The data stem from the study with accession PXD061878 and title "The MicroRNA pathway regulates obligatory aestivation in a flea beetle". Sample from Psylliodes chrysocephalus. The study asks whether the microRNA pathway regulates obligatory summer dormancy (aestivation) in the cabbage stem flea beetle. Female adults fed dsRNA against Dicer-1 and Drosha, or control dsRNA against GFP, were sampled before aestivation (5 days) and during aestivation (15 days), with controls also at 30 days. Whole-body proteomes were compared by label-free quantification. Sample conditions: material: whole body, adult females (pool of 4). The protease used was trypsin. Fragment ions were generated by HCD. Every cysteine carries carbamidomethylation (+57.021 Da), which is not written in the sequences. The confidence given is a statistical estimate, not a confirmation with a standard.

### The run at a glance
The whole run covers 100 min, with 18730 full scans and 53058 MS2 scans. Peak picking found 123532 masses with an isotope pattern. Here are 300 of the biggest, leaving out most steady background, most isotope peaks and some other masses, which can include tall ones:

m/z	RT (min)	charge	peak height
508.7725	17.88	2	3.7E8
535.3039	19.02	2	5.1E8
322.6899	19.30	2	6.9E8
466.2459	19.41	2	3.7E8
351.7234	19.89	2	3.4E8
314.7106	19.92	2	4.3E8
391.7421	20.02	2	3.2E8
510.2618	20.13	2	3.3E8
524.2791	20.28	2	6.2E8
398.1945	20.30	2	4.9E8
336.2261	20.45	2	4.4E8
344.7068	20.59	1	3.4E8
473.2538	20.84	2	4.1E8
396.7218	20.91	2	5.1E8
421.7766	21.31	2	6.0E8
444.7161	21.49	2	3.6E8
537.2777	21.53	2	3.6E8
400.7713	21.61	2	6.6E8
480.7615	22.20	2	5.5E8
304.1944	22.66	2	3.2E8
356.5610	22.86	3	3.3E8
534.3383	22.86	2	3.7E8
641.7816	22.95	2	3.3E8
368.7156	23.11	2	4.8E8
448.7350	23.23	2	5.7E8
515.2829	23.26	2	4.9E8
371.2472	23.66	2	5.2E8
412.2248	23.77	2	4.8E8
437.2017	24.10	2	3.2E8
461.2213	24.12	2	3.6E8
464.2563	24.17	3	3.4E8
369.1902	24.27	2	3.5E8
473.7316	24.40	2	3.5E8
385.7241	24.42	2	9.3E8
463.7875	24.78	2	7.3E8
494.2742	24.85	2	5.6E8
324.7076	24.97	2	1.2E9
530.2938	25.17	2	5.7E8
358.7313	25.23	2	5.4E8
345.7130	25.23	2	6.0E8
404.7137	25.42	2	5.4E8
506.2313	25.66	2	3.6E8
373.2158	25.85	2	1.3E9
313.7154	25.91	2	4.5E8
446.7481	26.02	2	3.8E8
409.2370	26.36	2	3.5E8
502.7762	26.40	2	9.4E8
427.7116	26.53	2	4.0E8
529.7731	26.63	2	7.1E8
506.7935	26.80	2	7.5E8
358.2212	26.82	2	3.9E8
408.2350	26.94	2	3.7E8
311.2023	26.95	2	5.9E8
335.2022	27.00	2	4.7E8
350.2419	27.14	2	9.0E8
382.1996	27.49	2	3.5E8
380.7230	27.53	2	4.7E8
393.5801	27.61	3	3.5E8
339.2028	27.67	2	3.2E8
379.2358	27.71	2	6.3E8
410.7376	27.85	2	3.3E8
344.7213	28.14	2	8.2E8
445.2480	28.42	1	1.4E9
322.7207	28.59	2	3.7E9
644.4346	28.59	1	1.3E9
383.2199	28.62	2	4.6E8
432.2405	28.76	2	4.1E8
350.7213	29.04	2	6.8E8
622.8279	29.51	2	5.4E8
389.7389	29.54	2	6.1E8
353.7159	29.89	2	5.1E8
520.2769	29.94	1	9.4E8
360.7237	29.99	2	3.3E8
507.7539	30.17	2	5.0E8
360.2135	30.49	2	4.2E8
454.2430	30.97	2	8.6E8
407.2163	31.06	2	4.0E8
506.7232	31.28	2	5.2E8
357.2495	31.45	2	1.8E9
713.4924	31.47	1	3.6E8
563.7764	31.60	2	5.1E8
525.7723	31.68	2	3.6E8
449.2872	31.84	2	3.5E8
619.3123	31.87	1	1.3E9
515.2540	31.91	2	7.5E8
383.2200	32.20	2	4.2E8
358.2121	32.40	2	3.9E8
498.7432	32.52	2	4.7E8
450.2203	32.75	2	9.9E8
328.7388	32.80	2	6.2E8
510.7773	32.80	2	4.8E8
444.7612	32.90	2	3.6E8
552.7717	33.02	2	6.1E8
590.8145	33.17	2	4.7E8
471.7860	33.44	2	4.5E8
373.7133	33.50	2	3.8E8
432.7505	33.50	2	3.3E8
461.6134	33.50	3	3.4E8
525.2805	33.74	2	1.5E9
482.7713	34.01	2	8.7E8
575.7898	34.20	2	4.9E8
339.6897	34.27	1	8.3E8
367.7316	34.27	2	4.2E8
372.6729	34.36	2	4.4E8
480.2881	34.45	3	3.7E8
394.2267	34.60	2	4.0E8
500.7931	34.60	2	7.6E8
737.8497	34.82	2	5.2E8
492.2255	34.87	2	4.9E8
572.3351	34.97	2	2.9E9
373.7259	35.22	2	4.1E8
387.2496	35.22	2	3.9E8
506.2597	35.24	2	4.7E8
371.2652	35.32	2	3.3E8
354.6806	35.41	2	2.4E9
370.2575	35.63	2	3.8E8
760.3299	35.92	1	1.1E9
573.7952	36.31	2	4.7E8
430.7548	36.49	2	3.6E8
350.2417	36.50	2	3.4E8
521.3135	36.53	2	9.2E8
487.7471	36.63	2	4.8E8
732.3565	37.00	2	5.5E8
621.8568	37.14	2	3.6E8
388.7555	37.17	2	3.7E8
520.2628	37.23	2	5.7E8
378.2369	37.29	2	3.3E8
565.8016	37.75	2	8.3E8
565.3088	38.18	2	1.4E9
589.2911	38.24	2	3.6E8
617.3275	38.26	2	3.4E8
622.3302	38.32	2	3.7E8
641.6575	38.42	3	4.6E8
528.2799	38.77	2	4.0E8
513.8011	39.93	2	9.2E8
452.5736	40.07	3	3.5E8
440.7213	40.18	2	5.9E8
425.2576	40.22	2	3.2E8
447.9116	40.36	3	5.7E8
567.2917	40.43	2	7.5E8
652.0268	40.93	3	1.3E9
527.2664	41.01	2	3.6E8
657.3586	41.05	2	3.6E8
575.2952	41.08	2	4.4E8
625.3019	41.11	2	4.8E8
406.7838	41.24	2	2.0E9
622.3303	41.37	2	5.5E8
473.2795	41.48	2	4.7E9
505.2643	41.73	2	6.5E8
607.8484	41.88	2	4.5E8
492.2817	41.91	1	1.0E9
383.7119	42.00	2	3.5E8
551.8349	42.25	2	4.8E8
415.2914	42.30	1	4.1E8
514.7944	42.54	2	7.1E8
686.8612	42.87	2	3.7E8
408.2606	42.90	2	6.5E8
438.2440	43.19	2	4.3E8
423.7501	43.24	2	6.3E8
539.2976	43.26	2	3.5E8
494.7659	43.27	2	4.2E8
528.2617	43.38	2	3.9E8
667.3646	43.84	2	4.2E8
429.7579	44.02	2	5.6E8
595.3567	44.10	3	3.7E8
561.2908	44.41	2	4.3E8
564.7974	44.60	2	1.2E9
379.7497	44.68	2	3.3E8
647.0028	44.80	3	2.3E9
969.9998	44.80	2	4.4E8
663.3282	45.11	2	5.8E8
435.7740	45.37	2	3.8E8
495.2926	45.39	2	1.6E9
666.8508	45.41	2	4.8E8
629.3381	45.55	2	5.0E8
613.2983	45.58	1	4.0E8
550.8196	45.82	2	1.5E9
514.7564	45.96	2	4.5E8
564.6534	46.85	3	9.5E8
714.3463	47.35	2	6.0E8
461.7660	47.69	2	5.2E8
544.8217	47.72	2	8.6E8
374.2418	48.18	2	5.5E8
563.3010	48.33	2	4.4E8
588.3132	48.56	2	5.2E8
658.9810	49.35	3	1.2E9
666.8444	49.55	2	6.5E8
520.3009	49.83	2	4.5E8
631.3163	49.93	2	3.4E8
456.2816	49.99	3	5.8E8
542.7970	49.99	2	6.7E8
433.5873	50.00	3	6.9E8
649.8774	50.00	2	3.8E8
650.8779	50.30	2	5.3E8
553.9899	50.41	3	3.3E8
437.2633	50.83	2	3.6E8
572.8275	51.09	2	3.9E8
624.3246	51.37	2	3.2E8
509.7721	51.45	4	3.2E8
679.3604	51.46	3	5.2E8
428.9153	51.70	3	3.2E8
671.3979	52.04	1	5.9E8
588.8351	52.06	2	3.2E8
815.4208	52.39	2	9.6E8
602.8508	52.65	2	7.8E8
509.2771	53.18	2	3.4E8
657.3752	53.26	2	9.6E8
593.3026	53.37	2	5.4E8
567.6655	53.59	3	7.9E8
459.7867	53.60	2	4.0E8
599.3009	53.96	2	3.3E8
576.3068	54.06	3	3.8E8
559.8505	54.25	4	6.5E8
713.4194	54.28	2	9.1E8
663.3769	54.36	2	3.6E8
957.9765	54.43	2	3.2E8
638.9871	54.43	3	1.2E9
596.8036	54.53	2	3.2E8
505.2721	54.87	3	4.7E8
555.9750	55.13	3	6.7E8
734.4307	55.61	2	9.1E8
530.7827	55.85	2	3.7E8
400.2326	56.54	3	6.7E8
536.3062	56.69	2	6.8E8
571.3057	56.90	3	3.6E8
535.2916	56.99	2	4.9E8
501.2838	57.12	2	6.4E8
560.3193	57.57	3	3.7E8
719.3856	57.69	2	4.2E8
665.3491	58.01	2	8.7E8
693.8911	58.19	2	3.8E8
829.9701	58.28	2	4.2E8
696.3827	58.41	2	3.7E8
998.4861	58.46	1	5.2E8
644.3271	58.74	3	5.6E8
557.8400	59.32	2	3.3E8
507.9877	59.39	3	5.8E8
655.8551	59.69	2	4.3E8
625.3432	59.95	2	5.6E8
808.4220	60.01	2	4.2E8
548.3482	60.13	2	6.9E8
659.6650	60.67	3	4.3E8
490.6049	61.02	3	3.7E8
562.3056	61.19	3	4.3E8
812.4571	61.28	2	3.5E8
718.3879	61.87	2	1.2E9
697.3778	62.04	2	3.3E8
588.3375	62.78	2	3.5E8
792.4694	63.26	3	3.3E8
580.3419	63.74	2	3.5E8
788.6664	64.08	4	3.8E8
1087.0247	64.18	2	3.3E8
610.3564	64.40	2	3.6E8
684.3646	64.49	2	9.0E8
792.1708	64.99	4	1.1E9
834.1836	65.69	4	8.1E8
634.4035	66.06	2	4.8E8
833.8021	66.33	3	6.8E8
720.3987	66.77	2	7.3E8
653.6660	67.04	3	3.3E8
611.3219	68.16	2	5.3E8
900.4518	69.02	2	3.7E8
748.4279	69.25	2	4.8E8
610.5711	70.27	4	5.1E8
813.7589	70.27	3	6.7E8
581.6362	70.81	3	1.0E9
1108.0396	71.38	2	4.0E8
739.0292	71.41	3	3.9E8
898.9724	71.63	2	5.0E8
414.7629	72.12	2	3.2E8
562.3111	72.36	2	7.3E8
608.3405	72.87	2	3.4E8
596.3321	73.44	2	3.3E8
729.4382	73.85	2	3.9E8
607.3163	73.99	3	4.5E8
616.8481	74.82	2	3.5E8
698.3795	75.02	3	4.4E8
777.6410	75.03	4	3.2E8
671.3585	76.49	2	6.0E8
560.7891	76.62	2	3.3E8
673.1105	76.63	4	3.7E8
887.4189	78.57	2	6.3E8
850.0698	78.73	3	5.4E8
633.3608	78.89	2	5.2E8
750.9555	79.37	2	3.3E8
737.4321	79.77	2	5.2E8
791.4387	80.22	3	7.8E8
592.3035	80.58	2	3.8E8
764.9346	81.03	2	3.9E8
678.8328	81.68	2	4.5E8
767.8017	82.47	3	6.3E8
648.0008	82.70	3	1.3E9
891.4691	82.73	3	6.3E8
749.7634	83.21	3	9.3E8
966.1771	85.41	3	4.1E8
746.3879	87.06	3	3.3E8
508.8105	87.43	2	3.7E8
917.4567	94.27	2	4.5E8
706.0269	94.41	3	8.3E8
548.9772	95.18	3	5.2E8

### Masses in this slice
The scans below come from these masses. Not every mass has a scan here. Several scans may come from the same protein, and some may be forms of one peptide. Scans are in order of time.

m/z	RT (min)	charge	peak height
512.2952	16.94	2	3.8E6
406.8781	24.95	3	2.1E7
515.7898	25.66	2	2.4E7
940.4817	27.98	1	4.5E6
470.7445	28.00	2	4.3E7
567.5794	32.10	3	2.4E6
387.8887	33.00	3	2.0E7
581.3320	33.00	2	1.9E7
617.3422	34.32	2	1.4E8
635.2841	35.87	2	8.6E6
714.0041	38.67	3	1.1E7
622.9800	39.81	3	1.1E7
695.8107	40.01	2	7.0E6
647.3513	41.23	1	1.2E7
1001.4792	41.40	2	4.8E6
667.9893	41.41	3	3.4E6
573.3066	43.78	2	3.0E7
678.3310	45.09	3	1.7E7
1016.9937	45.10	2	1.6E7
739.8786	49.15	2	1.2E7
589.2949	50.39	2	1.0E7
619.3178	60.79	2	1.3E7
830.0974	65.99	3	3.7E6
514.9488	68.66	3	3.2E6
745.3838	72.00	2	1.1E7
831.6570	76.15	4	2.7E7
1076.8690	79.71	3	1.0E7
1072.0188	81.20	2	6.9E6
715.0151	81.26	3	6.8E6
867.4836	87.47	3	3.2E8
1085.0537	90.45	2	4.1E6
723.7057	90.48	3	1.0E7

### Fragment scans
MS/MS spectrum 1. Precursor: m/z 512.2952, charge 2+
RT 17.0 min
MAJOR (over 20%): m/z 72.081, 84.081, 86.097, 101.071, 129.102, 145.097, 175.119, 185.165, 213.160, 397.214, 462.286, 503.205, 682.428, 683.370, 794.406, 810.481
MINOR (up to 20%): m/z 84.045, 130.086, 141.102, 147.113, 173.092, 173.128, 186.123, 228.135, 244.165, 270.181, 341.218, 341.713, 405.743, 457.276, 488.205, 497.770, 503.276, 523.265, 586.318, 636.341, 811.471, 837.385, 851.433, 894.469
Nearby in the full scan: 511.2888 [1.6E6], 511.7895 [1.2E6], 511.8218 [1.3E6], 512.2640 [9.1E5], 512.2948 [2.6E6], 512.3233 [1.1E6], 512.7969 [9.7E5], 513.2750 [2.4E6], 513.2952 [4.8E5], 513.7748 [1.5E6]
What each peak is: 147.11 y1 +K; 244.17 y2 +P; 586.32 y6; 683.37 y7 +P; 213.16 b2 +IV; 341.22 b3 +Q; 129.10 y1-18; 130.09 y1-17; 794.41 y8-17; 397.21 y8-18^2; 185.17 a2; 228.14 int. VQ; 72.08 imm. V; 84.05 imm. Q-17; 84.08 imm. K-17; 86.10 imm. L/I; 101.07 imm. Q
Assignment: IVQPGPSTPK
Est. probability: 90%
Runners-up: none
From: Cytokine-like nuclear factor N-PAC (PSYICH_LOCUS3594, A0A9P0GAM1)

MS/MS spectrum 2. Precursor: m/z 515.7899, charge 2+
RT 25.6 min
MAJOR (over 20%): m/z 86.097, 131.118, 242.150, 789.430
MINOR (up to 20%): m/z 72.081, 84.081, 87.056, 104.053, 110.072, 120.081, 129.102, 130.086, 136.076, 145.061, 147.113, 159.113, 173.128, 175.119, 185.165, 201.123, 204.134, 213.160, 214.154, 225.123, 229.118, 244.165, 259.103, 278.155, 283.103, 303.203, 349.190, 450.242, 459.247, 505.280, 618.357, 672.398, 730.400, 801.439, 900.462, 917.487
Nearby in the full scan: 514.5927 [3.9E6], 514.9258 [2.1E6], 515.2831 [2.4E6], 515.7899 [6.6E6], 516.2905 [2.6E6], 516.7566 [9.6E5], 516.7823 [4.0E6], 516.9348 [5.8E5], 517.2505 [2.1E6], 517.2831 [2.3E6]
What each peak is: 147.11 y1 +K; 278.16 y2 +M; 349.19 y3 +A; 505.28 y5 +GV; 789.43 y8 +GNL; 917.49 y9 +Q; 459.25 y9^2; 242.15 b2 +IQ; 129.10 y1-18; 130.09 y1-17; 900.46 y9-17; 225.12 b2-17; 214.15 a2; 72.08 imm. V; 84.08 imm. K-17; 86.10 imm. L/I; 87.06 imm. N; 104.05 imm. M
Assignment: IQGNLGVAMK
Est. probability: 99%
Runners-up: none
From: Sterol carrier protein 2 (PSYICH_LOCUS1691, A0A9P0CAQ4)

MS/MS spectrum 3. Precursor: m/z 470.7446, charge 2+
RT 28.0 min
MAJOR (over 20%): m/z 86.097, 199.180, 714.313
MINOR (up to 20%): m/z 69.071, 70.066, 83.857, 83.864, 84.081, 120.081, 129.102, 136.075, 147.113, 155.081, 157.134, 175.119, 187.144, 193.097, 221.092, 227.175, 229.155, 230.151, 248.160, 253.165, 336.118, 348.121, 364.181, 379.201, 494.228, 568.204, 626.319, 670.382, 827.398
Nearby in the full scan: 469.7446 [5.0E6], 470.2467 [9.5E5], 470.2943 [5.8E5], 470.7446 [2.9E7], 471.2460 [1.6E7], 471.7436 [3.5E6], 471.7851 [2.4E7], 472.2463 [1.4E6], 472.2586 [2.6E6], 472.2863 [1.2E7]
What each peak is: 147.11 y1 +K; 248.16 y2 +T; 379.20 y3 +M; 494.23 y4 +D; 714.31 y6 +GY; 827.40 y7 +I; 227.18 b2 +II; 129.10 y1-18; 230.15 y2-18; 199.18 a2; 193.10 int. GY-28; 221.09 int. GY; 336.12 int. GYD; 348.12 int. DMT; 84.08 imm. K-17; 86.10 imm. L/I; 136.08 imm. Y
Assignment: IIGYDMTK
Est. probability: 99%
Runners-up: none
From: Sterol carrier protein 2 (PSYICH_LOCUS1691, A0A9P0CAQ4)

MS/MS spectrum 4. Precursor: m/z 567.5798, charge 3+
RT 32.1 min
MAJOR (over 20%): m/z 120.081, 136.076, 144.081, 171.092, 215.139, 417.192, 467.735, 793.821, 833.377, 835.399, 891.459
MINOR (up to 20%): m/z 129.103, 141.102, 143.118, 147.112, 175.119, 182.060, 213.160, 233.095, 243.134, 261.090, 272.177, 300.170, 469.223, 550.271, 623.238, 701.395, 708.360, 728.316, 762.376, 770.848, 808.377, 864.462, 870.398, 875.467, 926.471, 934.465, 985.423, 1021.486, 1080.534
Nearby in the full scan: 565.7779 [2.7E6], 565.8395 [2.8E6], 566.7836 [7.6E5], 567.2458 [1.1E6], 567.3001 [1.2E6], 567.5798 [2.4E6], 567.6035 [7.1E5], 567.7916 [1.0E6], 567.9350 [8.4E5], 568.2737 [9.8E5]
What each peak is: 175.12 y1 +R; 469.22 y3 +YM; 728.32 y5 +CV; 870.40 y7 +AA; 985.42 y8 +D; 793.82 y13^2; 143.12 a2; 136.08 imm. Y
Assignment: LGYDEHDAACVYMR via the M+1 peak
Est. probability: 90%
Runners-up: none
From: Cytokine-like nuclear factor N-PAC (PSYICH_LOCUS3594, A0A9P0GAM1)

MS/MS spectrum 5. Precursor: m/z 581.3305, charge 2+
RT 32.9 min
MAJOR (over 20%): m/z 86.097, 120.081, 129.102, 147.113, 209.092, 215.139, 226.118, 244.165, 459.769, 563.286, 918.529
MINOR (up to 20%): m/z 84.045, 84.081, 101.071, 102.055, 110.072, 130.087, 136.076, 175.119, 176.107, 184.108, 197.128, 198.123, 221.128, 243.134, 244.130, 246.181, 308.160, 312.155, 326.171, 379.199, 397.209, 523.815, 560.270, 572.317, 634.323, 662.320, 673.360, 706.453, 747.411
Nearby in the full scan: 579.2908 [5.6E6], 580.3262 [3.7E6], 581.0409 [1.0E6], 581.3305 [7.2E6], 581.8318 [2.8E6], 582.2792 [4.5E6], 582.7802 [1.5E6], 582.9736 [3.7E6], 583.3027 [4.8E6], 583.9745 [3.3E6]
What each peak is: 147.11 y1 +K; 246.18 y2 +V; 706.45 y6; 918.53 y8 +PD; 459.77 y8^2; 523.82 y9^2 +K; 244.13 b2 +DK; 129.10 y1-18; 130.09 y1-17; 226.12 b2-18; 312.16 int. PDV; 560.27 int. PDVTF; 673.36 int. PDVTFI; 84.08 imm. K-17; 86.10 imm. L/I; 120.08 imm. F
Assignment: DKPDVTFIVK
Est. probability: 99%
Runners-up: none
From: Sterol carrier protein 2 (PSYICH_LOCUS1691, A0A9P0CAQ4)

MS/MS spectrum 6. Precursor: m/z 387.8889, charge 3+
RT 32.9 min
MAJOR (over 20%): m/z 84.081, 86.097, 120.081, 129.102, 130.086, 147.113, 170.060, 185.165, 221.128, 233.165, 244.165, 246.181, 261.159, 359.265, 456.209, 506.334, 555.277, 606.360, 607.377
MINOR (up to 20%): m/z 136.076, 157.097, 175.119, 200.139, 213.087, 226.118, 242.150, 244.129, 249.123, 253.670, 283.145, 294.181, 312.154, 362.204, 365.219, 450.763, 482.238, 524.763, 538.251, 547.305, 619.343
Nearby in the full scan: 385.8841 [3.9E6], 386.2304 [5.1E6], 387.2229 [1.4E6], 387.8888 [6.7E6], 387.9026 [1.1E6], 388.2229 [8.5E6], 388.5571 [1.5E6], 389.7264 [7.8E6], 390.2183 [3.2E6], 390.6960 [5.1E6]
Same neutral mass as scan 5, in a different charge state and at about the same time. The peaks in common include that scan's b2, y1 and y2.
What each peak is: 147.11 y1 +K; 246.18 y2 +V; 359.27 y3 +I; 506.33 y4 +F; 253.67 y4^2; 607.38 y5 +T; 244.13 b2 +DK; 456.21 b4 +PD; 555.28 b5 +V; 129.10 y1-18; 130.09 y1-17; 450.76 y8-18^2; 226.12 b2-18; 538.25 b5-17; 213.09 int. PD; 221.13 int. TF-28; 233.17 int. FI-28; 249.12 int. TF; 261.16 int. FI; 312.15 int. PDV; 362.20 int. TFI; 84.08 imm. K-17; 86.10 imm. L/I; 120.08 imm. F
Assignment: DKPDVTFIVK
Est. probability: 99%
Runners-up: none
From: Sterol carrier protein 2 (PSYICH_LOCUS1691, A0A9P0CAQ4)

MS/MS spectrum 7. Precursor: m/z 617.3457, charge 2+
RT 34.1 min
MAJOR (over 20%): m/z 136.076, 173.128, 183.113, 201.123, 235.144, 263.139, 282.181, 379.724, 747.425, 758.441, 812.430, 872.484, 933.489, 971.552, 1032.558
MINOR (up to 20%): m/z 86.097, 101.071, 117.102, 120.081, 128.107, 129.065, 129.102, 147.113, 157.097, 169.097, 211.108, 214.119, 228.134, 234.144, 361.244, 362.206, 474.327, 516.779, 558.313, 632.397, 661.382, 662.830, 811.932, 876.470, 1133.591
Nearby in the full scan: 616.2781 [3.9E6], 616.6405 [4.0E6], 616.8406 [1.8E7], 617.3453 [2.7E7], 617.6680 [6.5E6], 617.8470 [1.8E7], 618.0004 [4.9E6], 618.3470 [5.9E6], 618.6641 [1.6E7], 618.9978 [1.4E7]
What each peak is: 147.11 y1 +K; 234.14 y2 +S; 661.38 y7; 758.44 y8 +P; 379.72 y8^2; 872.48 y9 +N; 971.55 y10 +V; 263.14 b2 +YV; 362.21 b3 +V; 129.10 y1-18; 235.14 a2; 173.13 int. IS-28; 183.11 int. IS-18; 201.12 int. IS; 214.12 int. VN; 228.13 int. GGL; 86.10 imm. L/I; 136.08 imm. Y
Assignment: YVVNPSGGLISK
Est. probability: 99%
Runners-up: none
From: Sterol carrier protein 2 (PSYICH_LOCUS1691, A0A9P0CAQ4)

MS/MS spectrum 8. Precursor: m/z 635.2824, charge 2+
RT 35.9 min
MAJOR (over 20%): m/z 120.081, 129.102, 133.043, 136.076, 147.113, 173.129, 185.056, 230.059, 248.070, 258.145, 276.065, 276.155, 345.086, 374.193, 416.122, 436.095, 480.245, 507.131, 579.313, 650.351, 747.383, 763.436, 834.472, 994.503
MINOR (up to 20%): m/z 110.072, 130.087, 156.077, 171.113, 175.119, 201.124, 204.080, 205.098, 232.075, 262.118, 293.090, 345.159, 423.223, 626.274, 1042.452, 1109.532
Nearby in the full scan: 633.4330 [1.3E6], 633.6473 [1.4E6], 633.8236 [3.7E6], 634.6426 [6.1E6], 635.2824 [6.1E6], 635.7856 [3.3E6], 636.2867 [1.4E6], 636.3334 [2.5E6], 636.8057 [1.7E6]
What each peak is: 147.11 y1 +K; 276.16 y2 +E; 423.22 y3 +F; 480.25 y4 +G; 579.31 y5 +V; 650.35 y6 +A; 763.44 y7 +L; 834.47 y8 +A; 994.50 y9 +C; 1109.53 y10 +D; 276.07 b2 +CD; 436.10 b3 +C; 507.13 b4 +A; 129.10 y1-18; 130.09 y1-17; 258.15 y2-18; 133.04 a1; 248.07 a2; 626.27 parent-18^2; 171.11 int. AV; 204.08 int. CA-28; 205.10 int. GF; 232.08 int. CA; 345.16 int. CAL; 120.08 imm. F
Assignment: CDCALAVGFEK
Est. probability: 99%
Runners-up: none
From: Sterol carrier protein 2 (PSYICH_LOCUS1691, A0A9P0CAQ4)

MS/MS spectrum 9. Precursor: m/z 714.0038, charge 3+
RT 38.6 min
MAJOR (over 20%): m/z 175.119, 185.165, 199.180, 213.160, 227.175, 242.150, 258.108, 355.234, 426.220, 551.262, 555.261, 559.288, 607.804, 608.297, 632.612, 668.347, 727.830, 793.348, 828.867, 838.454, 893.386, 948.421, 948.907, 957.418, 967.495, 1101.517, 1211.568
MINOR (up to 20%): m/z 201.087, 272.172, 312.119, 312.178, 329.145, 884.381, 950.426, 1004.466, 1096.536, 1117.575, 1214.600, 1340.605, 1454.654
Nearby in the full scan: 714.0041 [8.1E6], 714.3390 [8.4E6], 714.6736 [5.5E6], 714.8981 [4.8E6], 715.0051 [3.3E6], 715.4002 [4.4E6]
What each peak is: 175.12 y1 +R; 312.18 y2 +H; 426.22 y3 +N; 555.26 y4 +E; 668.35 y5 +I; 838.45 y7 +GL; 967.50 y8 +E; 1096.54 y9 +E; 1211.57 y10 +D; 1340.61 y11 +E; 1454.65 y12 +N; 727.83 y12^2; 793.35 y13^2 +M; 828.87 y14^2 +A; 893.39 y15^2 +E; 957.42 y16^2 +Q; 227.18 b2 +IL; 355.23 b3 +Q; 884.38 y15-18^2; 948.42 y16-18^2; 948.91 y16-17^2; 199.18 a2; 201.09 int. EA; 242.15 int. LQ; 258.11 int. QE; 329.15 int. QEA
Assignment: ILQEAMNEDEEGLIENHR
Est. probability: 99%
Runners-up: none
From: Sterol carrier protein 2 (PSYICH_LOCUS1691, A0A9P0CAQ4)

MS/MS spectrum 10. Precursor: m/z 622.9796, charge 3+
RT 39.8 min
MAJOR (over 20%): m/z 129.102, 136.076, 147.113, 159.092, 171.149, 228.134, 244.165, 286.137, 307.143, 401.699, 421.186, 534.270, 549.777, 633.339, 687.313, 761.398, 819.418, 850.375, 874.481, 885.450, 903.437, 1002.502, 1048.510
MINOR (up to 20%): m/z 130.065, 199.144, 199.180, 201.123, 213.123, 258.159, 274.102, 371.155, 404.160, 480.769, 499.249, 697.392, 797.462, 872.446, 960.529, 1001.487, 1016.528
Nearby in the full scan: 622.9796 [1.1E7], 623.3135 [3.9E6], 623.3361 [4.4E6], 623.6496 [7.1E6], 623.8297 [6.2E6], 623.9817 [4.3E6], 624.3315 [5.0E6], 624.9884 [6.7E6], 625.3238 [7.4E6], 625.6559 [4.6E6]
What each peak is: 147.11 y1 +K; 307.14 y2 +C; 421.19 y3 +N; 534.27 y4 +I; 633.34 y5 +V; 819.42 y6 +W; 199.14 b2 +VV; 697.39 b7; 885.45 b9 +MG; 1048.51 b10 +Y; 129.10 y1-18; 404.16 y3-17; 401.70 y6-17^2; 171.15 a2; 228.13 int. IN; 274.10 int. SGE; 371.16 int. PSGE; 136.08 imm. Y; 159.09 imm. W
Assignment: VVKPSGEMGYWVINCK
Est. probability: 99%
Runners-up: none
From: Sterol carrier protein 2 (PSYICH_LOCUS1691, A0A9P0CAQ4)

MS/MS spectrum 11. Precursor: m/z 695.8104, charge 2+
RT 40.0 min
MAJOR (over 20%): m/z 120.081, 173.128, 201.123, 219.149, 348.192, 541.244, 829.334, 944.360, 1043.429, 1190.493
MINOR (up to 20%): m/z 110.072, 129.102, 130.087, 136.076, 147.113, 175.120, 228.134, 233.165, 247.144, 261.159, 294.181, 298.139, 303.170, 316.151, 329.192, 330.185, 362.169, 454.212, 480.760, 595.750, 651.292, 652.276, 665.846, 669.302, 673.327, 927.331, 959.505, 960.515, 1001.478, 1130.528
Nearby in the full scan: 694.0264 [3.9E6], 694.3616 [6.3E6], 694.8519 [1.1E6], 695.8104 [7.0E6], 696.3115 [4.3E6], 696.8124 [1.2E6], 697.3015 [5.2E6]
What each peak is: 147.11 y1 +K; 294.18 y2 +F; 454.21 y3 +C; 541.24 y4 +S; 669.30 y5 +Q; 829.33 y6 +C; 944.36 y7 +D; 1043.43 y8 +V; 1190.49 y9 +F; 595.75 y9^2; 201.12 b2 +SL; 348.19 b3 +F; 129.10 y1-18; 130.09 y1-17; 651.29 y5-18; 652.28 y5-17; 927.33 y7-17; 330.19 b3-18; 173.13 a2; 219.15 int. FV-28; 233.17 int. LF-28; 247.14 int. FV; 261.16 int. LF; 362.17 int. FVD; 120.08 imm. F
Assignment: SLFVDCQSCFK
Est. probability: 99%
Runners-up: none
From: Cytokine-like nuclear factor N-PAC (PSYICH_LOCUS3594, A0A9P0GAM1)

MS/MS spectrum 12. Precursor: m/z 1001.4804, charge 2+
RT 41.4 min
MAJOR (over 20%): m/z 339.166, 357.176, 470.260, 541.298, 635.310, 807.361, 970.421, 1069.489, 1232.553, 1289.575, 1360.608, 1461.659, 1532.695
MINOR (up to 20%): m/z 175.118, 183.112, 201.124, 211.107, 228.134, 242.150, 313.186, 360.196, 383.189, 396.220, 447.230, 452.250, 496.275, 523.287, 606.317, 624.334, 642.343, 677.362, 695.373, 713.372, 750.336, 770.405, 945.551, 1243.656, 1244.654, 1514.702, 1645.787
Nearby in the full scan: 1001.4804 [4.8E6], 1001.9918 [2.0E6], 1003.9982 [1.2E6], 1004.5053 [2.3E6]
What each peak is: 175.12 y1 +R; 360.20 y3 +GQ; 447.23 y4 +S; 635.31 y6 +ST; 750.34 y7 +D; 807.36 y8 +G; 970.42 y9 +Y; 1069.49 y10 +V; 1232.55 y11 +Y; 1289.58 y12 +G; 1360.61 y13 +A; 1461.66 y14 +T; 1532.70 y15 +A; 1645.79 y16 +L; 357.18 b3 +EVQ; 470.26 b4 +L; 541.30 b5 +A; 642.34 b6 +T; 770.41 b8 +AG; 211.11 b2-18; 339.17 b3-18; 452.25 b4-18; 523.29 b5-18; 624.33 b6-18; 695.37 b7-18; 201.12 a2; 228.13 int. VQ; 242.15 int. QL; 313.19 int. QLA
Assignment: EVQLATAGYVYGDSTSGQR
Est. probability: 99%
Runners-up: none
From: Sterol carrier protein 2 (PSYICH_LOCUS1691, A0A9P0CAQ4)

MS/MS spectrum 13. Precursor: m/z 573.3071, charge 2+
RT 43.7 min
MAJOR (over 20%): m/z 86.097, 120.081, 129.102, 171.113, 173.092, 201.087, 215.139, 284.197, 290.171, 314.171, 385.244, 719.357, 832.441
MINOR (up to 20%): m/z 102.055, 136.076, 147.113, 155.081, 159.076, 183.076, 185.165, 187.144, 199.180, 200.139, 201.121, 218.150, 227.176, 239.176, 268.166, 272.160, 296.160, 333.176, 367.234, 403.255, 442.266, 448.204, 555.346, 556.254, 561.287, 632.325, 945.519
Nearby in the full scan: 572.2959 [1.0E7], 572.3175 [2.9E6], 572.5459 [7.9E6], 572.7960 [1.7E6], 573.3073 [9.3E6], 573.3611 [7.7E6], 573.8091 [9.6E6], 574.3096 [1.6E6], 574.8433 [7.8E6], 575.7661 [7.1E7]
What each peak is: 147.11 y1 +K; 218.15 y2 +A; 333.18 y3 +D; 448.20 y4 +D; 561.29 y5 +L; 632.33 y6 +A; 719.36 y7 +S; 832.44 y8 +L; 945.52 y9 +I; 201.09 b2 +EA; 314.17 b3 +I; 129.10 y1-18; 200.14 y2-18; 201.12 y2-17; 183.08 b2-18; 296.16 b3-18; 102.06 a1; 173.09 a2; 159.08 int. SA; 199.18 int. IL-28; 227.18 int. IL; 272.16 int. LSA; 385.24 int. AILS; 86.10 imm. L/I
Assignment: EAILSALDDAK
Est. probability: 99%
Runners-up: none
From: Sterol carrier protein 2 (PSYICH_LOCUS1691, A0A9P0CAQ4)

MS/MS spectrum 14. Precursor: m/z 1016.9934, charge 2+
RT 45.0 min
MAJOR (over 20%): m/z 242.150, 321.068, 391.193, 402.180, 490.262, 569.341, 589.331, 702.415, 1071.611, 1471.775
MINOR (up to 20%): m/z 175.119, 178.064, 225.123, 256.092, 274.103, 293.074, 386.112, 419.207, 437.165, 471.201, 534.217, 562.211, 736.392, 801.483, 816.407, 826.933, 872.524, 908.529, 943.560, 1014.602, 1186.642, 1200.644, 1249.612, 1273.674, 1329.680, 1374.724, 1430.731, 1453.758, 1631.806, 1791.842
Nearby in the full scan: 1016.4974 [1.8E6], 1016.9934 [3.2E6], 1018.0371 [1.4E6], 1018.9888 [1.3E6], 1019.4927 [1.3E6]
What each peak is: 175.12 y1 +R; 391.19 y3 +SE; 490.26 y4 +V; 589.33 y5 +V; 702.42 y6 +I; 801.48 y7 +V; 872.52 y8 +A; 943.56 y9 +A; 1014.60 y10 +A; 1071.61 y11 +G; 1186.64 y12 +D; 1273.67 y13 +S; 1374.72 y14 +T; 1471.78 y15 +P; 736.39 y15^2; 1631.81 y16 +C; 816.41 y16^2; 1791.84 y17 +C; 242.15 b2 +LQ; 402.18 b3 +C; 562.21 b4 +C; 1453.76 y15-18; 225.12 b2-17; 534.22 a4; 293.07 int. CC-28; 321.07 int. CC
Assignment: LQCCPTSDGAAAVIVVSER
Est. probability: 99%
Runners-up: none
From: Sterol carrier protein 2 (PSYICH_LOCUS1691, A0A9P0CAQ4)

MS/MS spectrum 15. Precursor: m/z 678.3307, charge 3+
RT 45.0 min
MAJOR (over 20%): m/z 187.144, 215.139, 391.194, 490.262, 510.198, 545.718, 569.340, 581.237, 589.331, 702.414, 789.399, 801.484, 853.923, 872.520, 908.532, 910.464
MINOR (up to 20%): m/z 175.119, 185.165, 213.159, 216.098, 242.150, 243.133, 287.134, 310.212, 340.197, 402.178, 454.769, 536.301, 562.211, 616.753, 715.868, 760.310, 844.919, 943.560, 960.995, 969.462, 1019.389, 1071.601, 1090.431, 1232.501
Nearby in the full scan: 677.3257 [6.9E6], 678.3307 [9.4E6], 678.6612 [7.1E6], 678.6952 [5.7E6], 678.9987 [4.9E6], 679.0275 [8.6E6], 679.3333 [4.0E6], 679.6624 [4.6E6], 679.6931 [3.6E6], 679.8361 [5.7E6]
The same neutral mass as scan 14, at another charge and at about the same time. The peaks in common include scan 14's y1, y3, y4, y5, y6, y7, y8 and y9.
What each peak is: 175.12 y1 +R; 391.19 y3 +SE; 490.26 y4 +V; 589.33 y5 +V; 702.41 y6 +I; 801.48 y7 +V; 872.52 y8 +A; 943.56 y9 +A; 242.15 b2 +LQ; 402.18 b3 +C; 562.21 b4 +C; 760.31 b6 +PT; 1019.39 b9 +SDG; 1090.43 b10 +A; 1232.50 b12 +AA; 287.13 y2-17; 185.17 int. VI-28; 213.16 int. VI
Assignment: LQCCPTSDGAAAVIVVSER
Est. probability: 99%
Runners-up: none
From: Sterol carrier protein 2 (PSYICH_LOCUS1691, A0A9P0CAQ4)

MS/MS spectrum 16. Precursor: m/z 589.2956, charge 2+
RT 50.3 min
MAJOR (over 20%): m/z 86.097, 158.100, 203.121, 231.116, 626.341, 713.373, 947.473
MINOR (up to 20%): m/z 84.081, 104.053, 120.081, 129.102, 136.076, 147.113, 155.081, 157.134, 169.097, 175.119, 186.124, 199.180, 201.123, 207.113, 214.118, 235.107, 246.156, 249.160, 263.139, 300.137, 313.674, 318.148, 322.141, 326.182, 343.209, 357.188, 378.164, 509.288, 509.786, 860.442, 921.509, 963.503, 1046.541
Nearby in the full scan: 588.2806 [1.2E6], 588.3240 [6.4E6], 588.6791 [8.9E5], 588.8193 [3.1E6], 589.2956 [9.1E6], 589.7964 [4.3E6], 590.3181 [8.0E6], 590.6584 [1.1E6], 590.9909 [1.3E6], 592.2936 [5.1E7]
What each peak is: 175.12 y1 +R; 246.16 y2 +A; 343.21 y3 +P; 626.34 y5 +PW; 313.67 y5^2; 713.37 y6 +S; 357.19 y6^2; 860.44 y7 +F; 947.47 y8 +S; 1046.54 y9 +V; 231.12 b2 +MV; 318.15 b3 +S; 326.18 y3-17; 300.14 b3-18; 203.12 a2; 169.10 int. PA; 207.11 int. SF-28; 235.11 int. SF; 322.14 int. SFS; 104.05 imm. M; 120.08 imm. F
Assignment: MVSFSPWPAR
Est. probability: 99%
Runners-up: none
From: Cytokine-like nuclear factor N-PAC (PSYICH_LOCUS3594, A0A9P0GAM1)

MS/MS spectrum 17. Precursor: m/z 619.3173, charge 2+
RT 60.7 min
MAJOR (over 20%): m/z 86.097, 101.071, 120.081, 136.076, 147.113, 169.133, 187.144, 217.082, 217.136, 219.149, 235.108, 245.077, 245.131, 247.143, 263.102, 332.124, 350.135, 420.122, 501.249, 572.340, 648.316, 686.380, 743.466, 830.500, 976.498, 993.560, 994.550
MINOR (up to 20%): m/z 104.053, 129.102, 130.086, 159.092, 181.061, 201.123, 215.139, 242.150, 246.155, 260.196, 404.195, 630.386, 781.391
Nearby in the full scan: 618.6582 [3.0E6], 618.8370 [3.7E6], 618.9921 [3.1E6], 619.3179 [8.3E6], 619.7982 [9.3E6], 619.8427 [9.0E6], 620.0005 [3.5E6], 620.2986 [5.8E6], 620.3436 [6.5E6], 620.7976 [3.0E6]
What each peak is: 147.11 y1 +K; 260.20 y2 +L; 630.39 y5 +EQI; 743.47 y6 +L; 830.50 y7 +S; 993.56 y8 +Y; 245.08 b2 +DE; 129.10 y1-18; 130.09 y1-17; 217.08 a2; 86.10 imm. L/I; 101.07 imm. Q; 136.08 imm. Y
Assignment: DEYSLEQILK
Est. probability: 99%
Runners-up: none
From: Sterol carrier protein 2 (PSYICH_LOCUS1691, A0A9P0CAQ4)
Likely also present: DFSLQFPPCK (2+), giving 263.10 b2; 350.14 b3; 404.20 y3; 501.25 y4; 648.32 y5; 976.50 y8

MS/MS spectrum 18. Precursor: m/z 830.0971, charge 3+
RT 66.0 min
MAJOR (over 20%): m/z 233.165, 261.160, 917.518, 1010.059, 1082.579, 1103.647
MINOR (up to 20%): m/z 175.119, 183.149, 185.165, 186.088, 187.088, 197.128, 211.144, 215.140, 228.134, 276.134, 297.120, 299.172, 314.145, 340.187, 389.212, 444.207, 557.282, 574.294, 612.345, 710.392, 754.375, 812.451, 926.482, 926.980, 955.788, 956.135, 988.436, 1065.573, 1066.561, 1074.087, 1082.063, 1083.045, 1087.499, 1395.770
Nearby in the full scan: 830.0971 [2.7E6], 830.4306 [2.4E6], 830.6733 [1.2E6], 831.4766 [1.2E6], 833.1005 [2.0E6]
What each peak is: none
Assignment: not identified

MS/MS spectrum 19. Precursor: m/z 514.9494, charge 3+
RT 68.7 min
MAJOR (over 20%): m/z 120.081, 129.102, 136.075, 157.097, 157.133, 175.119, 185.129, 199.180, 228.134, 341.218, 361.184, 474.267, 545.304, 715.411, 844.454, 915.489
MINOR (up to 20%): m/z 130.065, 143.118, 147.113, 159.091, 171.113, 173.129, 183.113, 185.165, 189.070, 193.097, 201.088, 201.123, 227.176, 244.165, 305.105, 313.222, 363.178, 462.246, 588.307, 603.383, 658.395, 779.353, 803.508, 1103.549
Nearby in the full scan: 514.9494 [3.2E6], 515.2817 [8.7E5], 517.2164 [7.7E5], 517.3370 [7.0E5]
What each peak is: 175.12 y1 +R; 361.18 y3 +AD; 474.27 y4 +L; 545.30 y5 +A; 658.40 y6 +L; 715.41 y7 +G; 844.45 y8 +E; 915.49 y9 +A; 1103.55 y11 +GM; 157.10 b2 +GV; 228.13 b3 +A; 341.22 b4 +L; 129.10 a2; 313.22 a4; 143.12 int. VA-28; 157.13 int. AL-28; 171.11 int. VA; 185.13 int. AL; 189.07 int. GM; 201.09 int. AE
Assignment: GVALVGMAEGLALADR
Est. probability: 99%
Runners-up: none
From: Cytokine-like nuclear factor N-PAC (PSYICH_LOCUS3594, A0A9P0GAM1)

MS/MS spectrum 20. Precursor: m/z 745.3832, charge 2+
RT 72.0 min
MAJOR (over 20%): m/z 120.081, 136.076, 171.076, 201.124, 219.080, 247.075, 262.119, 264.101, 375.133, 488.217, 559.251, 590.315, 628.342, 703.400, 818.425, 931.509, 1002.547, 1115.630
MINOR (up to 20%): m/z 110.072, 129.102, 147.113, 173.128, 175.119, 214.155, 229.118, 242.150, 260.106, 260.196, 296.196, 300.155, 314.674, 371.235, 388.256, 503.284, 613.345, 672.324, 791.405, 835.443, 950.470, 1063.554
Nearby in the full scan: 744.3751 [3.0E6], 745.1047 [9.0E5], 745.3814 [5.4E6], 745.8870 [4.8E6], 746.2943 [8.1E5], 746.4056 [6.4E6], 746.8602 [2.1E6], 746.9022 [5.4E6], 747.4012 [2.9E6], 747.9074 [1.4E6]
What each peak is: 147.11 y1 +K; 260.20 y2 +L; 388.26 y3 +Q; 503.28 y4 +D; 590.32 y5 +S; 703.40 y6 +L; 818.43 y7 +D; 931.51 y8 +L; 1002.55 y9 +A; 1115.63 y10 +L; 247.08 b2 +DM; 375.13 b3 +Q; 488.22 b4 +L; 559.25 b5 +A; 129.10 y1-18; 613.35 y11-18^2; 219.08 a2; 173.13 int. LS-28; 201.12 int. LS; 214.16 int. QL-28; 229.12 int. LD; 242.15 int. QL; 260.11 int. MQ; 300.16 int. ALD
Assignment: DMQLALDLSDQLK
Est. probability: 99%
Runners-up: none
From: Cytokine-like nuclear factor N-PAC (PSYICH_LOCUS3594, A0A9P0GAM1)

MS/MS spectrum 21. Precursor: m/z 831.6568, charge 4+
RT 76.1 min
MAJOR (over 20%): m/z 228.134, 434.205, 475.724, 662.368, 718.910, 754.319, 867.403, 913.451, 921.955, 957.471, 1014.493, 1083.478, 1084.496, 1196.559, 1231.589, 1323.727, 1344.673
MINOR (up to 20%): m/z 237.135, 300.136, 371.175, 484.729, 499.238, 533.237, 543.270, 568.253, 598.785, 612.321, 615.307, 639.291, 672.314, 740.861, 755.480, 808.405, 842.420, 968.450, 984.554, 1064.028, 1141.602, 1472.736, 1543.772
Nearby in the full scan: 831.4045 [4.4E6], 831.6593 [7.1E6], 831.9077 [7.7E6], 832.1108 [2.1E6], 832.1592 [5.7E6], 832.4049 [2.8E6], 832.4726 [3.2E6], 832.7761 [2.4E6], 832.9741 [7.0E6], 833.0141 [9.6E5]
What each peak is: 543.27 y4; 672.31 y5 +E; 842.42 y7 +GI; 913.45 y8 +A; 1231.59 y11 +FGN; 1344.67 y12 +L; 1472.74 y13 +Q; 1543.77 y14 +A; 921.96 y17^2 +PMA; 957.47 y18^2 +A; 1014.49 y19^2 +N; 1064.03 y20^2 +V; 237.14 b2 +HV; 568.25 b5 +EAM; 639.29 b6 +A; 754.32 b7 +D; 867.40 b8 +L; 434.21 b8^2; 968.45 b9 +T; 484.73 b9^2; 1083.48 b10 +D; 1196.56 b11 +I; 598.79 b11^2; 740.86 b14^2 +VNA; 475.72 b9-18^2; 533.24 b10-18^2; 300.14 int. APM; 371.18 int. APMA; 612.32 int. PMAAQL
Assignment: HVEAMADLTDIVNAPMAAQLFGNAGIEHMQK via the M+1 peak
Est. probability: 99%
Runners-up: none
From: Sterol carrier protein 2 (PSYICH_LOCUS1691, A0A9P0CAQ4)

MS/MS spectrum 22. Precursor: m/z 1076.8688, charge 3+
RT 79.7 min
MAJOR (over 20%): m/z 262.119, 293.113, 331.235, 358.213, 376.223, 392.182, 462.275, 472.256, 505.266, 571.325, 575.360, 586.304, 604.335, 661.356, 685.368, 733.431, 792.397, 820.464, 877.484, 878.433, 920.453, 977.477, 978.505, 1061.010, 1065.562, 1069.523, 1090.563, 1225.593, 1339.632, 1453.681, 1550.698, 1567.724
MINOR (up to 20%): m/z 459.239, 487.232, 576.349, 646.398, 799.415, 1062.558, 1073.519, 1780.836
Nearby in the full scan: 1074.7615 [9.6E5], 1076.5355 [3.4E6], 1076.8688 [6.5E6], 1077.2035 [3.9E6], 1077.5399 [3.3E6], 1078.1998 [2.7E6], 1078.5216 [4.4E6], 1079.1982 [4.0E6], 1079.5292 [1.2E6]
What each peak is: 331.24 y3 +LAK; 462.28 y4 +M; 575.36 y5 +L; 646.40 y6 +A; 733.43 y7 +S; 820.46 y8 +S; 877.48 y9 +G; 1065.56 y11 +ST; 1225.59 y12 +C; 1339.63 y13 +N; 1453.68 y14 +N; 1567.72 y15 +N; 1780.84 y17 +NV; 1069.52 y20^2 +PIF; 376.22 b3 +VIY; 505.27 b4 +E; 604.34 b5 +V; 661.36 b6 +G; 792.40 b7 +M; 920.45 b8 +Q; 977.48 b9 +G; 1090.56 b10 +I; 1550.70 y15-17; 1061.01 y20-17^2; 358.21 b3-18; 262.12 int. FN; 293.11 int. YE; 392.18 int. YEV; 472.26 int. PIFN; 571.33 int. PIFNV; 685.37 int. PIFNVN
Assignment: VIYEVGMQGIPIFNVNNNCSTGSSALMLAK via the M+1 peak
Est. probability: 99%
Runners-up: none
From: Sterol carrier protein 2 (PSYICH_LOCUS1691, A0A9P0CAQ4)

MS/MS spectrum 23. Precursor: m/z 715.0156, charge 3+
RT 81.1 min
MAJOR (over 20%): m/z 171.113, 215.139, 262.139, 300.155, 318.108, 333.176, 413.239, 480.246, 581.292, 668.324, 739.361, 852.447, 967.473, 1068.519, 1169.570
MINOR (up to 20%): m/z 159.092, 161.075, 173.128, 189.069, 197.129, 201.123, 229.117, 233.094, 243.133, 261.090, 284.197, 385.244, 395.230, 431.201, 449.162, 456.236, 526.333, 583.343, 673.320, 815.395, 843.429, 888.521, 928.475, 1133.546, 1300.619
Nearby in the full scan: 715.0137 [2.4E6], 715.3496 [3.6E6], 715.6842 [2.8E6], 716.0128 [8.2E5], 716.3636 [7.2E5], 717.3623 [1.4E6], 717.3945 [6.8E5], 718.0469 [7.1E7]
What each peak is: 262.14 y2 +DK; 333.18 y3 +A; 480.25 y4 +F; 581.29 y5 +T; 668.32 y6 +S; 739.36 y7 +A; 852.45 y8 +L; 967.47 y9 +D; 1068.52 y10 +T; 1169.57 y11 +T; 1300.62 y12 +M; 171.11 b2 +AV; 300.16 b3 +E; 413.24 b4 +I; 583.34 b6 +LG; 843.43 b8 +ME; 395.23 b4-18; 385.24 a4; 161.08 int. GM-28; 189.07 int. GM; 201.12 int. VE-28; 215.14 int. EI-28; 229.12 int. VE; 233.09 int. MT; 243.13 int. EI; 261.09 int. ME; 284.20 int. ILG
Assignment: AVEILGMEMTTDLASTFADK
Est. probability: 99%
Runners-up: none
From: Sterol carrier protein 2 (PSYICH_LOCUS1691, A0A9P0CAQ4)

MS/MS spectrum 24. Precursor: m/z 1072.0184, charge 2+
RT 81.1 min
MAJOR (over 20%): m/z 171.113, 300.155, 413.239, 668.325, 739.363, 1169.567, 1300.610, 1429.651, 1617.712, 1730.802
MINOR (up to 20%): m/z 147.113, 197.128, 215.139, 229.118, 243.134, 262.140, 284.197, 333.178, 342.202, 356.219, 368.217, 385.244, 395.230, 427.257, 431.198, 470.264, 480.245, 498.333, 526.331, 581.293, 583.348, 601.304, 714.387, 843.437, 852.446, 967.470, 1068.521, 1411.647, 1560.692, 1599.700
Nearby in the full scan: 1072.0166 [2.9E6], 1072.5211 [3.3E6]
Same neutral mass as scan 23, in a different charge state and at about the same time. The peaks in common include scan 23's y5, y6, y7, y8, y9, y10, y11 and y12.
What each peak is: 147.11 y1 +K; 262.14 y2 +D; 333.18 y3 +A; 480.25 y4 +F; 581.29 y5 +T; 668.33 y6 +S; 739.36 y7 +A; 852.45 y8 +L; 967.47 y9 +D; 1068.52 y10 +T; 1169.57 y11 +T; 1300.61 y12 +M; 1429.65 y13 +E; 1560.69 y14 +M; 1617.71 y15 +G; 1730.80 y16 +L; 171.11 b2 +AV; 300.16 b3 +E; 413.24 b4 +I; 583.35 b6 +LG; 714.39 b7 +M; 1411.65 y13-18; 1599.70 y15-18; 395.23 b4-18; 385.24 a4; 215.14 int. EI-28; 229.12 int. VE; 243.13 int. EI; 284.20 int. ILG; 342.20 int. VEI; 356.22 int. EIL; 431.20 int. LGME
Assignment: AVEILGMEMTTDLASTFADK
Est. probability: 99%
Runners-up: none
From: Sterol carrier protein 2 (PSYICH_LOCUS1691, A0A9P0CAQ4)

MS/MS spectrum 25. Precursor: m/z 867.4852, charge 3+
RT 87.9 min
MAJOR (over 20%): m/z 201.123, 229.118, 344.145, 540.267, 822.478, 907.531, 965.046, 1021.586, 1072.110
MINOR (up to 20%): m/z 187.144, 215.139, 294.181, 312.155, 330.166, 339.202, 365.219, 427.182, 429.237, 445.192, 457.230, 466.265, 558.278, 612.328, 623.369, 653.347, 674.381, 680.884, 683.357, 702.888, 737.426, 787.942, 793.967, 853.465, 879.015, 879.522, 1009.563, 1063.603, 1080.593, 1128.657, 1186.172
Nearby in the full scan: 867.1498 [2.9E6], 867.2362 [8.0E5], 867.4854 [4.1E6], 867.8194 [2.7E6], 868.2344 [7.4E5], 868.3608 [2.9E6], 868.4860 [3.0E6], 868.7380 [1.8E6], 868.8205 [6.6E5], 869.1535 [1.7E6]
What each peak is: none
Assignment: none found

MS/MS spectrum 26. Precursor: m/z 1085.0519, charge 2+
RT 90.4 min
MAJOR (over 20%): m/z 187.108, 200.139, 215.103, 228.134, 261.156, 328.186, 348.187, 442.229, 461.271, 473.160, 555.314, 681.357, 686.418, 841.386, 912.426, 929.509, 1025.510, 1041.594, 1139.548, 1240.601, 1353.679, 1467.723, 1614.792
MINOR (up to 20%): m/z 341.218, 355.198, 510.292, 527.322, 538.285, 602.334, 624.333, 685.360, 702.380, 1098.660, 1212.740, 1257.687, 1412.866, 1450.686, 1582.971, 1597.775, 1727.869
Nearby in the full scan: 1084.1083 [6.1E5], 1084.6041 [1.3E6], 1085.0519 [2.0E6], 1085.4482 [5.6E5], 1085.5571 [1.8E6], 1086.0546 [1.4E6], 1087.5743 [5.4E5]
What each peak is: 261.16 y2 +NK; 348.19 y3 +S; 461.27 y4 +L; 624.33 y5 +Y; 681.36 y6 +G; 841.39 y7 +C; 912.43 y8 +A; 1025.51 y9 +L; 1139.55 y10 +N; 1240.60 y11 +T; 1353.68 y12 +L; 1467.72 y13 +N; 1614.79 y14 +F; 1727.87 y15 +I; 215.10 b2 +DV; 328.19 b3 +L; 442.23 b4 +N; 555.31 b5 +I; 702.38 b6 +F; 929.51 b8 +NL; 1257.69 b11 +TNL; 1450.69 y13-17; 1597.78 y14-17; 538.29 b5-17; 685.36 b6-17; 187.11 a2; 527.32 a5; 200.14 int. LN-28; 228.13 int. LN; 341.22 int. LNI
Assignment: DVLNIFNLTNLACGYLSNK
Est. probability: 99%
Runners-up: none
From: Cytokine-like nuclear factor N-PAC (PSYICH_LOCUS3594, A0A9P0GAM1)

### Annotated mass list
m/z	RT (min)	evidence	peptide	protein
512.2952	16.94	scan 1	IVQPGPSTPK	Cytokine-like nuclear factor N-PAC (A0A9P0GAM1)
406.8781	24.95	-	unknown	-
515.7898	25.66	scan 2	IQGNLGVAMK	Sterol carrier protein 2 (A0A9P0CAQ4)
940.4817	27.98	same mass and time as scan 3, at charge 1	IIGYDMTK	Sterol carrier protein 2 (A0A9P0CAQ4)
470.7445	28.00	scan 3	IIGYDMTK	Sterol carrier protein 2 (A0A9P0CAQ4)
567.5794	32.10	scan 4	LGYDEHDAACVYMR via the M+1 peak	Cytokine-like nuclear factor N-PAC (A0A9P0GAM1)
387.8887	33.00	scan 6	DKPDVTFIVK	Sterol carrier protein 2 (A0A9P0CAQ4)
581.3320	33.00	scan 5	DKPDVTFIVK	Sterol carrier protein 2 (A0A9P0CAQ4)
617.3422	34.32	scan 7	YVVNPSGGLISK	Sterol carrier protein 2 (A0A9P0CAQ4)
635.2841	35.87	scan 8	CDCALAVGFEK	Sterol carrier protein 2 (A0A9P0CAQ4)
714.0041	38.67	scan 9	ILQEAMNEDEEGLIENHR	Sterol carrier protein 2 (A0A9P0CAQ4)
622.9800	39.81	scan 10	VVKPSGEMGYWVINCK	Sterol carrier protein 2 (A0A9P0CAQ4)
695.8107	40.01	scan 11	SLFVDCQSCFK	Cytokine-like nuclear factor N-PAC (A0A9P0GAM1)
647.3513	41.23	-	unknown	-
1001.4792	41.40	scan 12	EVQLATAGYVYGDSTSGQR	Sterol carrier protein 2 (A0A9P0CAQ4)
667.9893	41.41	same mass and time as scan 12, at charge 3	EVQLATAGYVYGDSTSGQR	Sterol carrier protein 2 (A0A9P0CAQ4)
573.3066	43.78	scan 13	EAILSALDDAK	Sterol carrier protein 2 (A0A9P0CAQ4)
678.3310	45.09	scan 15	LQCCPTSDGAAAVIVVSER	Sterol carrier protein 2 (A0A9P0CAQ4)
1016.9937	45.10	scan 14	LQCCPTSDGAAAVIVVSER	Sterol carrier protein 2 (A0A9P0CAQ4)
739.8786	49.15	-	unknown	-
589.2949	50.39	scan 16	MVSFSPWPAR	Cytokine-like nuclear factor N-PAC (A0A9P0GAM1)
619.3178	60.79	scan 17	DEYSLEQILK	Sterol carrier protein 2 (A0A9P0CAQ4)
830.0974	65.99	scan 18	unknown	-
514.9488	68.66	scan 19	GVALVGMAEGLALADR	Cytokine-like nuclear factor N-PAC (A0A9P0GAM1)
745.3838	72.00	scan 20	DMQLALDLSDQLK	Cytokine-like nuclear factor N-PAC (A0A9P0GAM1)
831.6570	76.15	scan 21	HVEAMADLTDIVNAPMAAQLFGNAGIEHMQK via the M+1 peak	Sterol carrier protein 2 (A0A9P0CAQ4)
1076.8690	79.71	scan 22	VIYEVGMQGIPIFNVNNNCSTGSSALMLAK via the M+1 peak	Sterol carrier protein 2 (A0A9P0CAQ4)
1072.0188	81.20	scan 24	AVEILGMEMTTDLASTFADK	Sterol carrier protein 2 (A0A9P0CAQ4)
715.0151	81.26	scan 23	AVEILGMEMTTDLASTFADK	Sterol carrier protein 2 (A0A9P0CAQ4)
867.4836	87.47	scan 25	unknown	-
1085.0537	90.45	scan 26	DVLNIFNLTNLACGYLSNK	Cytokine-like nuclear factor N-PAC (A0A9P0GAM1)
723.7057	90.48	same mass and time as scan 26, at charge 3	DVLNIFNLTNLACGYLSNK	Cytokine-like nuclear factor N-PAC (A0A9P0GAM1)

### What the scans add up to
- Scans 1, 4, 11, 16, 19, 20 and 26: 7 peptides of Cytokine-like nuclear factor N-PAC (PSYICH_LOCUS3594, A0A9P0GAM1). These scans cover residues 15-34, 381-391, 418-433, 440-458, 480-492 and 511-524 of its 527 residues.
- Scans 2, 3, 5, 6, 7, 8, 9, 10, 12, 13, 14, 15, 17, 21, 22, 23 and 24: 14 peptides of Sterol carrier protein 2 (PSYICH_LOCUS1691, A0A9P0CAQ4). These scans cover residues 30-40, 45-93, 101-111, 131-161, 190-199, 210-228, 239-258, 263-270, 330-341, 428-445, 452-467, 479-488 and 513-522 of its 541 residues.